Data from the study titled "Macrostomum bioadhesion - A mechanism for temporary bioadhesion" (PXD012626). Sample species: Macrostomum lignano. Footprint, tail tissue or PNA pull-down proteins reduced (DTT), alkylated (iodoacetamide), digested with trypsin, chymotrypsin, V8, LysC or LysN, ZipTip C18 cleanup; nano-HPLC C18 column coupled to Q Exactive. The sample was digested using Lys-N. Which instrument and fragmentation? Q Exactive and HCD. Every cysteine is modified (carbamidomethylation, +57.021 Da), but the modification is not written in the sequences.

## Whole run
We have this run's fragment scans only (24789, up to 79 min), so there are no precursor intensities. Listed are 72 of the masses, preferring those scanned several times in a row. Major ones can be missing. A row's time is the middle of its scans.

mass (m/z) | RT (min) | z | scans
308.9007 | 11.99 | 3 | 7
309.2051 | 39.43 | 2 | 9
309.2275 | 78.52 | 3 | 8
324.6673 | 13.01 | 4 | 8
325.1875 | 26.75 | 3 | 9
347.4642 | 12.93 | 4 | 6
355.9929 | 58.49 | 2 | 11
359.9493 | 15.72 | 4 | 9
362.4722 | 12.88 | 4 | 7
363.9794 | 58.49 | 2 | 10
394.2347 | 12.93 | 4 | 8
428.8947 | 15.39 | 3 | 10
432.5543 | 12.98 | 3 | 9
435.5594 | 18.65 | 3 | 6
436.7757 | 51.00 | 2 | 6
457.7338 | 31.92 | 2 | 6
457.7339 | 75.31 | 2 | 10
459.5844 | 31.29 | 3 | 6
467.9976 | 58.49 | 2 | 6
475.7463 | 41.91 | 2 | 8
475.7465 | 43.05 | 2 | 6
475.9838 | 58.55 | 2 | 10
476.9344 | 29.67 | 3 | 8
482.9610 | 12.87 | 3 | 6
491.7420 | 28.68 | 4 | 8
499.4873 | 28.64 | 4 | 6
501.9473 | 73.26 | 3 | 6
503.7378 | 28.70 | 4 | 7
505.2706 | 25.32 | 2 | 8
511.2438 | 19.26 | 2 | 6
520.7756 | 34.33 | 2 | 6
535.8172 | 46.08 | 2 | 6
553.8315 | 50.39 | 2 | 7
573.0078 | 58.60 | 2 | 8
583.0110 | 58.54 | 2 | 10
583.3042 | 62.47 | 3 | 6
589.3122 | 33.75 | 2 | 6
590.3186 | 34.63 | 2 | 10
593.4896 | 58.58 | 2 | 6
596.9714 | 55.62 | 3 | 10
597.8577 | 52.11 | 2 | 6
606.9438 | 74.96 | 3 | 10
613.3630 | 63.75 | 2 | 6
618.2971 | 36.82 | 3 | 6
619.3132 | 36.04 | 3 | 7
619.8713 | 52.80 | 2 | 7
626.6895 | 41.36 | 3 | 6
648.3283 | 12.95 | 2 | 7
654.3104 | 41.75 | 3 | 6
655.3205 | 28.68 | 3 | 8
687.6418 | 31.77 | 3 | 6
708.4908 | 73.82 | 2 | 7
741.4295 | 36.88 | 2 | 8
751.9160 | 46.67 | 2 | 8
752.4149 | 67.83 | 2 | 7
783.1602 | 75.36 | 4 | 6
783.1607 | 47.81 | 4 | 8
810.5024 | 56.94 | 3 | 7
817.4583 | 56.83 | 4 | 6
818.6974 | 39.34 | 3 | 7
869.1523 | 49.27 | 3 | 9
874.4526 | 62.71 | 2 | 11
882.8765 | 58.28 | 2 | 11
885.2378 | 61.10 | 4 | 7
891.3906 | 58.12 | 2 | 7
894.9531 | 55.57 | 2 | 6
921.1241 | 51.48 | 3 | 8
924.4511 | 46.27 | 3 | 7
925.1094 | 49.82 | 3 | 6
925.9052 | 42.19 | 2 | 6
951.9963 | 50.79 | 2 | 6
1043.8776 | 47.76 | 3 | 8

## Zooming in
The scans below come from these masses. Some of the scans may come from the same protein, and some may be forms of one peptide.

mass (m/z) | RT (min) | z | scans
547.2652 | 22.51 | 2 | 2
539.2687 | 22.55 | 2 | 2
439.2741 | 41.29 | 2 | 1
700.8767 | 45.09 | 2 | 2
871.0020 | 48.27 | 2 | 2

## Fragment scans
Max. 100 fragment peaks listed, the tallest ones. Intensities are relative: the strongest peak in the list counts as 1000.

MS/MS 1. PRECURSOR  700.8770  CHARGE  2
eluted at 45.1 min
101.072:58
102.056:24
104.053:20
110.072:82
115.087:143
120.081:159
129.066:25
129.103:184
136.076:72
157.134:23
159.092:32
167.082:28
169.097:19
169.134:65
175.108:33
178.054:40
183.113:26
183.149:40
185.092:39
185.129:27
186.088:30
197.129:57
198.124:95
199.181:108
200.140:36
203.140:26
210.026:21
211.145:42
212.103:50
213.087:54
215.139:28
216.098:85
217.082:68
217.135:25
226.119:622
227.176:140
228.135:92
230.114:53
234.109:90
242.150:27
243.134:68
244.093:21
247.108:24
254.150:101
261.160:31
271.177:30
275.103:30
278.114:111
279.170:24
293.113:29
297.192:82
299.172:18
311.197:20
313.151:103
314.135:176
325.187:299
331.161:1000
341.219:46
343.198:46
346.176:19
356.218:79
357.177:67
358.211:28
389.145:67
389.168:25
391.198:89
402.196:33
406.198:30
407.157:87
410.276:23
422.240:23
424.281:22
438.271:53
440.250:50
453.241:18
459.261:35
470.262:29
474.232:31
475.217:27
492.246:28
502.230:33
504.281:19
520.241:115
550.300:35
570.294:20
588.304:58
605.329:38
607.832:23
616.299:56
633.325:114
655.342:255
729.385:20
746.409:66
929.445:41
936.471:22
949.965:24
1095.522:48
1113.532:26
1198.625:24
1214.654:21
Peptide call: ILEYNIPVGAPQS (0.99)
From: Uncharacterized protein (BOX15_Mlig031165g1, A0A267DNS2)
Assigned peaks:
| m/z | ion |
|---|---|
| 101.072 | imm(Q) |
| 102.056 | imm(E) |
| 136.076 | imm(Y) |
| 199.181 | a2 |
| 216.098 | y2-H2O |
| 217.082 | y2-NH3 |
| 226.119 | GAP internal |
| 227.176 | b2 |
| 228.135 | VGA internal |
| 234.109 | y2 |
| 254.150 | PVG internal |
| 313.151 | y3-H2O |
| 314.135 | y3-NH3 |
| 325.187 | NIP internal |
| 331.161 | y3 |
| 356.218 | b3 |
| 389.145 | EYN-H2O internal |
| 391.198 | YNI internal |
| 402.196 | y4 |
| 406.198 | LEY internal |
| 407.157 | EYN internal |
| 422.240 | PVGAP internal |
| 520.241 | LEYN internal |
| 550.300 | PVGAPQ internal |
| 605.329 | a5 |
| 616.299 | b5-NH3 |
| 633.325 | b5 |
| 655.342 | y7 |
| 729.385 | b6-NH3 |
| 746.409 | b6 |

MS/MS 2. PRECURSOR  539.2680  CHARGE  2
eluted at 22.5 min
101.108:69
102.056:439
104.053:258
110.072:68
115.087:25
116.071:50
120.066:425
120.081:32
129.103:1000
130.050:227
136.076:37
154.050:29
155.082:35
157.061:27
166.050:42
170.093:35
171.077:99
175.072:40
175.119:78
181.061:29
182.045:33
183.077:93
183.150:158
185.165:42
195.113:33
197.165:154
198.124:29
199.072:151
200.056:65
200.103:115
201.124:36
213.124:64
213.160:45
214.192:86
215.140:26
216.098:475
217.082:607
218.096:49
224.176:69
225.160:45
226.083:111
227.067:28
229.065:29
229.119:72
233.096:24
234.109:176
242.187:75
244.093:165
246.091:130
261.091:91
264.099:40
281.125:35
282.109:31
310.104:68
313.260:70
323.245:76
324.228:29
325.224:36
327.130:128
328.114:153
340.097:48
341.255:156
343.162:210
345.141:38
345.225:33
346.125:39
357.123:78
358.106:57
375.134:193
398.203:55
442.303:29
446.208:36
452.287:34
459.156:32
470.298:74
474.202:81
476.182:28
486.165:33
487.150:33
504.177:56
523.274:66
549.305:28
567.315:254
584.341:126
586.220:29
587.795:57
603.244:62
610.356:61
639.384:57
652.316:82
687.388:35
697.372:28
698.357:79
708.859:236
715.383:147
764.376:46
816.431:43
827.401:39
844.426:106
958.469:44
Peptide call: KIVENMENT (0.99)
From: Uncharacterized protein (BOX15_Mlig031165g1, A0A267DNS2)
Assigned peaks:
| m/z | ion |
|---|---|
| 101.108 | a1 |
| 102.056 | y1-H2O |
| 104.053 | imm(M) |
| 120.066 | y1 |
| 185.165 | IV-CO internal |
| 201.124 | VE-CO internal |
| 213.160 | IV internal |
| 214.192 | a2 |
| 216.098 | y2-H2O |
| 217.082 | y2-NH3 |
| 218.096 | NM-CO internal |
| 224.176 | b2-H2O |
| 225.160 | b2-NH3 |
| 226.083 | EN-H2O internal |
| 229.119 | VE internal |
| 233.096 | ME-CO internal |
| 234.109 | y2 |
| 242.187 | b2 |
| 244.093 | EN internal |
| 246.091 | NM internal |
| 261.091 | ME internal |
| 313.260 | a3 |
| 323.245 | b3-H2O |
| 324.228 | b3-NH3 |
| 341.255 | b3 |
| 343.162 | VEN internal |
| 345.141 | y3-H2O |
| 346.125 | y3-NH3 |
| 357.123 | ENM-H2O internal |
| 375.134 | ENM internal |
| 442.303 | a4 |
| 452.287 | b4-H2O |
| 470.298 | b4 |
| 474.202 | VENM internal |
| 476.182 | y4-H2O |
| 504.177 | ENME internal |
| 567.315 | b5-NH3 |
| 584.341 | b5 |
| 687.388 | a6 |
| 697.372 | b6-H2O |
| 698.357 | b6-NH3 |
| 715.383 | b6 |
| 816.431 | a7 |
| 827.401 | b7-NH3 |
| 844.426 | b7 |
| 958.469 | b8 |

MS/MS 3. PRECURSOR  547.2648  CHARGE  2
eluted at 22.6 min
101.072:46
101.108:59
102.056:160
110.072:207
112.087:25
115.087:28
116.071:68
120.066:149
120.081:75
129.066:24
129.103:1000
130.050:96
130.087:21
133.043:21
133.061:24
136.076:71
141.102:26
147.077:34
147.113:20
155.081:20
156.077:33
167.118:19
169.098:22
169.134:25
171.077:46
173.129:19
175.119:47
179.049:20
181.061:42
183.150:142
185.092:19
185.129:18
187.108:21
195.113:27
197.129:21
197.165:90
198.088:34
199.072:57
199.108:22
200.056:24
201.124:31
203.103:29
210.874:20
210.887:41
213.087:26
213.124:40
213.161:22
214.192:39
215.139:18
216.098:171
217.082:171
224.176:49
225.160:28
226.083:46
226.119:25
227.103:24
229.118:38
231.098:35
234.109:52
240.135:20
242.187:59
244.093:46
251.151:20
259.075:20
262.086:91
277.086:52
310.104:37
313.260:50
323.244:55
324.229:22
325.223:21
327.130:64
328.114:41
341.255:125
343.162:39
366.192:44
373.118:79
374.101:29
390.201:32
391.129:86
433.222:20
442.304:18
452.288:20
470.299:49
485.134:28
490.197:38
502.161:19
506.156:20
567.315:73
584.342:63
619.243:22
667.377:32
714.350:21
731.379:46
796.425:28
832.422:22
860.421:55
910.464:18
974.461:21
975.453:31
Compared with scan 2, the neutral mass is about 15.99 Da heavier. Shared peaks include that scan's b2, b3, b4, b5, y1 and y2. Moved by the same mass: scan 2's b6 to 731.379, b7 to 860.421, b8 to 974.461.
Peptide call: KIVENM[Oxidation]ENT (0.99)
From: Uncharacterized protein (BOX15_Mlig031165g1, A0A267DNS2)
Assigned peaks:
| m/z | ion |
|---|---|
| 101.108 | a1 |
| 102.056 | y1-H2O |
| 120.066 | y1 |
| 214.192 | a2 |
| 216.098 | y2-H2O |
| 217.082 | y2-NH3 |
| 224.176 | b2-H2O |
| 225.160 | b2-NH3 |
| 234.109 | y2 |
| 242.187 | b2 |
| 313.260 | a3 |
| 323.244 | b3-H2O |
| 324.229 | b3-NH3 |
| 341.255 | b3 |
| 343.162 | VEN internal |
| 366.192 | b6++ |
| 373.118 | ENM[Oxidation]-H2O internal |
| 391.129 | ENM[Oxidation] internal |
| 442.304 | a4 |
| 452.288 | b4-H2O |
| 470.299 | b4 |
| 490.197 | VENM[Oxidation] internal |
| 567.315 | b5-NH3 |
| 584.342 | b5 |
| 667.377 | b6-CH4SO |
| 714.350 | b6-NH3 |
| 731.379 | b6 |
| 796.425 | b7-CH4SO |
| 832.422 | a7 |
| 860.421 | b7 |
| 910.464 | b8-CH4SO |
| 974.461 | b8 |

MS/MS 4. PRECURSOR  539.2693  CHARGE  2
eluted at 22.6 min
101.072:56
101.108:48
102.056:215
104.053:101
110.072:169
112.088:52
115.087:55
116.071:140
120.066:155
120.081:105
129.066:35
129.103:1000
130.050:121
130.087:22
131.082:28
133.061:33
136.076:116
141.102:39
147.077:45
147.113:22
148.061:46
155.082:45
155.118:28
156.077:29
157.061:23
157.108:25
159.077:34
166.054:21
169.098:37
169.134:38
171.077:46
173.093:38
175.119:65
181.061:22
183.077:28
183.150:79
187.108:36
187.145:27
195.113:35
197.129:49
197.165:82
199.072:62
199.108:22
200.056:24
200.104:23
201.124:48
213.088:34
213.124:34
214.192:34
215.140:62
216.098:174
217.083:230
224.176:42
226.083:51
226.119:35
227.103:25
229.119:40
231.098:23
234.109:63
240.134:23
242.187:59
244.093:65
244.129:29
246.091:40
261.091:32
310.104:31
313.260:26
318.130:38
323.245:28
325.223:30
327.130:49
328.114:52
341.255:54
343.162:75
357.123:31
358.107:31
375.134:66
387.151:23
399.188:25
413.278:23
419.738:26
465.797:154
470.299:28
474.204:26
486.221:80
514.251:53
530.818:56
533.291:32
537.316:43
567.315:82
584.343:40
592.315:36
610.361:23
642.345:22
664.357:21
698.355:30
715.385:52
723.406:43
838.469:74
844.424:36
Same precursor as scan 2 and at about the same time. The peaks in common include that scan's b2, b3, b4, b5, b6, b7, y1 and y2.
Peptide call: KIVENMENT (0.99)
From: Uncharacterized protein (BOX15_Mlig031165g1, A0A267DNS2)
Assigned peaks:
| m/z | ion |
|---|---|
| 101.108 | a1 |
| 102.056 | y1-H2O |
| 104.053 | imm(M) |
| 120.066 | y1 |
| 214.192 | a2 |
| 216.098 | y2-H2O |
| 217.083 | y2-NH3 |
| 224.176 | b2-H2O |
| 234.109 | y2 |
| 242.187 | b2 |
| 313.260 | a3 |
| 323.245 | b3-H2O |
| 341.255 | b3 |
| 343.162 | VEN internal |
| 357.123 | ENM-H2O internal |
| 375.134 | ENM internal |
| 470.299 | b4 |
| 474.204 | VENM internal |
| 567.315 | b5-NH3 |
| 584.343 | b5 |
| 698.355 | b6-NH3 |
| 715.385 | b6 |
| 844.424 | b7 |

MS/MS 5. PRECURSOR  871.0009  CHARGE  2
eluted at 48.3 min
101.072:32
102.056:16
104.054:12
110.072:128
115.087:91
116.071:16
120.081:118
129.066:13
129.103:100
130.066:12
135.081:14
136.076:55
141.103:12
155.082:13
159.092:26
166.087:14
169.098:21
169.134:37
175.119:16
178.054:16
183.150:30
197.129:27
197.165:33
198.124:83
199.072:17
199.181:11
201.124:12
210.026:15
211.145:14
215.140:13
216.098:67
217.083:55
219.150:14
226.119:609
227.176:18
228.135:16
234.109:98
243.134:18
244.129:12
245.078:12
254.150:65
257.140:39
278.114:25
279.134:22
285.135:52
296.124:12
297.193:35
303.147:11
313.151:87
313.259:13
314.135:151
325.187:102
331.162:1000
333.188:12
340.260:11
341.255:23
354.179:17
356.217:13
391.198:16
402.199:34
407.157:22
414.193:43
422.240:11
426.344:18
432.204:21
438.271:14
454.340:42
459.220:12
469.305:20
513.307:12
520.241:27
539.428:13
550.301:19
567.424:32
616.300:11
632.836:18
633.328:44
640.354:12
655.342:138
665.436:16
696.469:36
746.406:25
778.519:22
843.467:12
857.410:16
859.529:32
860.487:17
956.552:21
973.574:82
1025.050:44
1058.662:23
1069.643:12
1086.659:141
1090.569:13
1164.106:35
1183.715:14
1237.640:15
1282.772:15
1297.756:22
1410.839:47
Compared with scan 1, the neutral mass is about 340.25 Da heavier. Shared peaks include that scan's y2, y3, y4 and y7. Shifted by that mass: that scan's b2 to 567.424 (b5 here), b3 to 696.469 (b6 here), b5 to 973.574 (b8 here), b6 to 1086.659 (b9 here).
Peptide call: KVLILEYNIPVGAPQS (0.99)
From: Uncharacterized protein (BOX15_Mlig031165g1, A0A267DNS2)
Assigned peaks:
| m/z | ion |
|---|---|
| 101.072 | imm(Q) |
| 102.056 | imm(E) |
| 129.066 | GA internal |
| 136.076 | imm(Y) |
| 141.103 | AP-CO internal |
| 169.098 | AP internal |
| 169.134 | PV-CO internal |
| 197.129 | PV internal |
| 198.124 | PQ-CO internal |
| 199.181 | LI-CO internal |
| 211.145 | b2-NH3 |
| 215.140 | LE-CO internal |
| 216.098 | y2-H2O |
| 217.083 | y2-NH3 |
| 226.119 | PQ internal |
| 227.176 | LI internal |
| 228.135 | NI internal |
| 234.109 | y2 |
| 243.134 | LE internal |
| 254.150 | PVG internal |
| 278.114 | YN internal |
| 313.151 | y3-H2O |
| 313.259 | a3 |
| 314.135 | y3-NH3 |
| 325.187 | NIP internal |
| 331.162 | y3 |
| 340.260 | LIL internal |
| 341.255 | b3 |
| 354.179 | GAPQ internal |
| 356.217 | ILE internal |
| 391.198 | YNI internal |
| 402.199 | y4 |
| 407.157 | EYN internal |
| 422.240 | PVGAP internal |
| 426.344 | a4 |
| 454.340 | b4 |
| 459.220 | y5 |
| 469.305 | LILE internal |
| 520.241 | LEYN internal |
| 539.428 | a5 |
| 550.301 | PVGAPQ internal |
| 567.424 | b5 |
| 655.342 | y7 |
| 696.469 | b6 |
| 859.529 | b7 |
| 956.552 | b8-NH3 |
| 973.574 | b8 |
| 1058.662 | a9 |
| 1086.659 | b9 |
| 1183.715 | b10 |
| 1282.772 | b11 |
| 1410.839 | b13 |

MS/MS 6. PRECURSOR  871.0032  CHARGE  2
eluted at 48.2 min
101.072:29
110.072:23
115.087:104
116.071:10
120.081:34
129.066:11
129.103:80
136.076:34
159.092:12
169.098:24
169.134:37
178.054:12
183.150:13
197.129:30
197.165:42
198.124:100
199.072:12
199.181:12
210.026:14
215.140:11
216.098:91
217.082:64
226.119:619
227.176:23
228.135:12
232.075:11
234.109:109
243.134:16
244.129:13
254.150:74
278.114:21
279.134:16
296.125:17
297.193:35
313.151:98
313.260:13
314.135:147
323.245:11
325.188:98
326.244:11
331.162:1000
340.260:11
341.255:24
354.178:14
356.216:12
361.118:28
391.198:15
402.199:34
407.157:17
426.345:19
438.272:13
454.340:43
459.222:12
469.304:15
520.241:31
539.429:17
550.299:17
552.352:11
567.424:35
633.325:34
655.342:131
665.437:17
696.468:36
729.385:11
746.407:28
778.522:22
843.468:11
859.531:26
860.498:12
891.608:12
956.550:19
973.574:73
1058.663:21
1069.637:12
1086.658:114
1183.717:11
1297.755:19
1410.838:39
The same precursor as scan 5 and at about the same time. The peaks in common include scan 5's b9, b10, b13, y2, y3, y4, y5 and y7.
Peptide call: KVLILEYNIPVGAPQS (0.99)
From: Uncharacterized protein (BOX15_Mlig031165g1, A0A267DNS2)
Assigned peaks:
| m/z | ion |
|---|---|
| 101.072 | imm(Q) |
| 129.066 | GA internal |
| 136.076 | imm(Y) |
| 169.098 | AP internal |
| 169.134 | PV-CO internal |
| 197.129 | PV internal |
| 198.124 | PQ-CO internal |
| 199.181 | LI-CO internal |
| 215.140 | LE-CO internal |
| 216.098 | y2-H2O |
| 217.082 | y2-NH3 |
| 226.119 | PQ internal |
| 227.176 | LI internal |
| 228.135 | NI internal |
| 234.109 | y2 |
| 243.134 | LE internal |
| 254.150 | PVG internal |
| 278.114 | YN internal |
| 313.151 | y3-H2O |
| 313.260 | a3 |
| 314.135 | y3-NH3 |
| 323.245 | b3-H2O |
| 325.188 | NIP internal |
| 326.244 | VLI internal |
| 331.162 | y3 |
| 340.260 | LIL internal |
| 341.255 | b3 |
| 354.178 | GAPQ internal |
| 356.216 | ILE internal |
| 391.198 | YNI internal |
| 402.199 | y4 |
| 407.157 | EYN internal |
| 426.345 | a4 |
| 454.340 | b4 |
| 459.222 | y5 |
| 469.304 | LILE internal |
| 520.241 | LEYN internal |
| 539.429 | a5 |
| 550.299 | PVGAPQ internal |
| 567.424 | b5 |
| 655.342 | y7 |
| 696.468 | b6 |
| 859.531 | b7 |
| 956.550 | b8-NH3 |
| 973.574 | b8 |
| 1058.663 | a9 |
| 1069.637 | b9-NH3 |
| 1086.658 | b9 |
| 1183.717 | b10 |
| 1410.838 | b13 |

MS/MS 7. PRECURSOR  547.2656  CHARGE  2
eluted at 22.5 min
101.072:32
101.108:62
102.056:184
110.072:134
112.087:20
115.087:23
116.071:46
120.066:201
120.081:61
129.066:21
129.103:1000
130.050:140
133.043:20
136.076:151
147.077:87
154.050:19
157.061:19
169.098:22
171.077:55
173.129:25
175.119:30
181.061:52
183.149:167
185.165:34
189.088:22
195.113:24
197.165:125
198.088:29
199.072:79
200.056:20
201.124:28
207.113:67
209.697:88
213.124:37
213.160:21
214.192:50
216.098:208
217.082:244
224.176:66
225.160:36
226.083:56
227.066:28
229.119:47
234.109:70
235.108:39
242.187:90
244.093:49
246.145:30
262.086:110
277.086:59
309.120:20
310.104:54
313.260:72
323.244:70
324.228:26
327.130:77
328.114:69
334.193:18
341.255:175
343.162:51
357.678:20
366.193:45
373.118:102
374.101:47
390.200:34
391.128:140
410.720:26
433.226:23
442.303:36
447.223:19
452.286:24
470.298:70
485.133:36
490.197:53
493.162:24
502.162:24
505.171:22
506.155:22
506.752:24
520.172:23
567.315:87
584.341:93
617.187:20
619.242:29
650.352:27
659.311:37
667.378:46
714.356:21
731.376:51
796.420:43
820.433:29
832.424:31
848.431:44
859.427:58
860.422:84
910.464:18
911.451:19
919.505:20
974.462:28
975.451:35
Same precursor as scan 3 and at about the same time. Shared peaks include that scan's b4, b5, b6, b6++, b7, b8, y1 and y2.
Peptide call: KIVENM[Oxidation]ENT (0.99)
From: Uncharacterized protein (BOX15_Mlig031165g1, A0A267DNS2)
Assigned peaks:
| m/z | ion |
|---|---|
| 101.108 | a1 |
| 102.056 | y1-H2O |
| 120.066 | y1 |
| 214.192 | a2 |
| 216.098 | y2-H2O |
| 217.082 | y2-NH3 |
| 224.176 | b2-H2O |
| 225.160 | b2-NH3 |
| 234.109 | y2 |
| 242.187 | b2 |
| 313.260 | a3 |
| 323.244 | b3-H2O |
| 324.228 | b3-NH3 |
| 341.255 | b3 |
| 343.162 | VEN internal |
| 357.678 | b6-NH3++ |
| 366.193 | b6++ |
| 373.118 | ENM[Oxidation]-H2O internal |
| 391.128 | ENM[Oxidation] internal |
| 442.303 | a4 |
| 452.286 | b4-H2O |
| 470.298 | b4 |
| 490.197 | VENM[Oxidation] internal |
| 493.162 | y4-NH3 |
| 505.171 | NM[Oxidation]EN internal |
| 520.172 | ENM[Oxidation]E internal |
| 567.315 | b5-NH3 |
| 584.341 | b5 |
| 667.378 | b6-CH4SO |
| 714.356 | b6-NH3 |
| 731.376 | b6 |
| 796.420 | b7-CH4SO |
| 832.424 | a7 |
| 860.422 | b7 |
| 910.464 | b8-CH4SO |
| 974.462 | b8 |

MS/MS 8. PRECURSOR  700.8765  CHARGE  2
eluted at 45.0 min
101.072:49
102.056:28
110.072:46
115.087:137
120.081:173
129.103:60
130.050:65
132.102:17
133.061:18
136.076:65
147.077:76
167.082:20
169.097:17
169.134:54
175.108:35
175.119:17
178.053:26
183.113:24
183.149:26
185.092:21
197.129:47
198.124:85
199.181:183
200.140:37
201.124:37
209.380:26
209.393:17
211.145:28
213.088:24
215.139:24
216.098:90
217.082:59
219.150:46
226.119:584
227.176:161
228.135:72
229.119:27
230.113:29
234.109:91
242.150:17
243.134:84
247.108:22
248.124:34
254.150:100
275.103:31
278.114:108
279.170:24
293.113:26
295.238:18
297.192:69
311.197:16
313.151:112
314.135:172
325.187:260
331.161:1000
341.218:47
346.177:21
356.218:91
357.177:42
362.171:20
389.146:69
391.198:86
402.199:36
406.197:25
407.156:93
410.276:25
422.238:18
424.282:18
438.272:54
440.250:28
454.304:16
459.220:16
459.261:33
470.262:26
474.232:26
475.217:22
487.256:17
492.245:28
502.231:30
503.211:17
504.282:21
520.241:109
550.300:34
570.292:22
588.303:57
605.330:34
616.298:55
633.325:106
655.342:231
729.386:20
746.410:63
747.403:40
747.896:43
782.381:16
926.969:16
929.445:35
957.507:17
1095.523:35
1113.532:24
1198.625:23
Same precursor as scan 1 and at about the same time. Shared peaks include scan 1's b2, b3, b5, b6, y2, y3, y4 and y7.
Peptide call: ILEYNIPVGAPQS (0.99)
From: Uncharacterized protein (BOX15_Mlig031165g1, A0A267DNS2)
Assigned peaks:
| m/z | ion |
|---|---|
| 101.072 | imm(Q) |
| 102.056 | imm(E) |
| 136.076 | imm(Y) |
| 199.181 | a2 |
| 216.098 | y2-H2O |
| 217.082 | y2-NH3 |
| 226.119 | GAP internal |
| 227.176 | b2 |
| 228.135 | VGA internal |
| 234.109 | y2 |
| 254.150 | PVG internal |
| 313.151 | y3-H2O |
| 314.135 | y3-NH3 |
| 325.187 | NIP internal |
| 331.161 | y3 |
| 356.218 | b3 |
| 389.146 | EYN-H2O internal |
| 391.198 | YNI internal |
| 402.199 | y4 |
| 406.197 | LEY internal |
| 407.156 | EYN internal |
| 422.238 | PVGAP internal |
| 459.220 | y5 |
| 520.241 | LEYN internal |
| 550.300 | PVGAPQ internal |
| 605.330 | a5 |
| 616.298 | b5-NH3 |
| 633.325 | b5 |
| 655.342 | y7 |
| 729.386 | b6-NH3 |
| 746.410 | b6 |

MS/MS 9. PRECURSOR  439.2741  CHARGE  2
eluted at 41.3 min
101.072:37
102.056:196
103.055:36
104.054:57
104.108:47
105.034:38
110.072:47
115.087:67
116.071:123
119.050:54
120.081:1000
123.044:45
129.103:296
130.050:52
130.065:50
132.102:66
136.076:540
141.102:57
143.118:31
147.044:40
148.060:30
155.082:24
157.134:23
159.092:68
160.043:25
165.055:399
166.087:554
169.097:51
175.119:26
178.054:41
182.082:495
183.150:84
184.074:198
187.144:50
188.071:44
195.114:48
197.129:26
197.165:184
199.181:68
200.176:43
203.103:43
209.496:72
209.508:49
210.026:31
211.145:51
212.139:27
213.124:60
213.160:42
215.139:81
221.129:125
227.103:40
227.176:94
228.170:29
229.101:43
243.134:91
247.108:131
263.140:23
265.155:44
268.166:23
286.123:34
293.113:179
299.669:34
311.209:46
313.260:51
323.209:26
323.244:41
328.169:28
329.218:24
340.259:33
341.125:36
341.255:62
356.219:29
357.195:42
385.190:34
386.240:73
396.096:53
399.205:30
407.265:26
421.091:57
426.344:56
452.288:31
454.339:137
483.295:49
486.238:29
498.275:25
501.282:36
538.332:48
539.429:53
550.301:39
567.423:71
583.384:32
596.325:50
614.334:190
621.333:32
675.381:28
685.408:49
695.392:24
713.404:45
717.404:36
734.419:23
Relative to scan 5, the neutral mass is about 863.45 Da lighter. Recurring here: that scan's b3, b4 and b5.
Peptide call: KVLILEY (0.99)
From: Uncharacterized protein (BOX15_Mlig031165g1, A0A267DNS2)
Assigned peaks:
| m/z | ion |
|---|---|
| 102.056 | imm(E) |
| 136.076 | imm(Y) |
| 182.082 | y1 |
| 200.176 | a2 |
| 211.145 | b2-NH3 |
| 228.170 | b2 |
| 293.113 | y2-H2O |
| 313.260 | a3 |
| 323.244 | b3-H2O |
| 340.259 | LIL internal |
| 341.255 | b3 |
| 356.219 | ILE internal |
| 426.344 | a4 |
| 454.339 | b4 |
| 539.429 | a5 |
| 567.423 | b5 |

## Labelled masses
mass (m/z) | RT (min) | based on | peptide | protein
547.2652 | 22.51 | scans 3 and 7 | KIVENM[Oxidation]ENT | Uncharacterized protein (A0A267DNS2)
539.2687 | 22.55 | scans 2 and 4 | KIVENMENT | Uncharacterized protein (A0A267DNS2)
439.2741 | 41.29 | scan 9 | KVLILEY | Uncharacterized protein (A0A267DNS2)
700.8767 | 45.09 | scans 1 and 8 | ILEYNIPVGAPQS | Uncharacterized protein (A0A267DNS2)
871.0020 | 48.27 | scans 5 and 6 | KVLILEYNIPVGAPQS | Uncharacterized protein (A0A267DNS2)

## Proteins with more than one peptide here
- Scans 1, 2, 3, 4, 5, 6, 7, 8 and 9: 4 peptides of Uncharacterized protein (BOX15_Mlig031165g1, A0A267DNS2). These scans cover residues 55-63 and 97-112 of its 120 residues.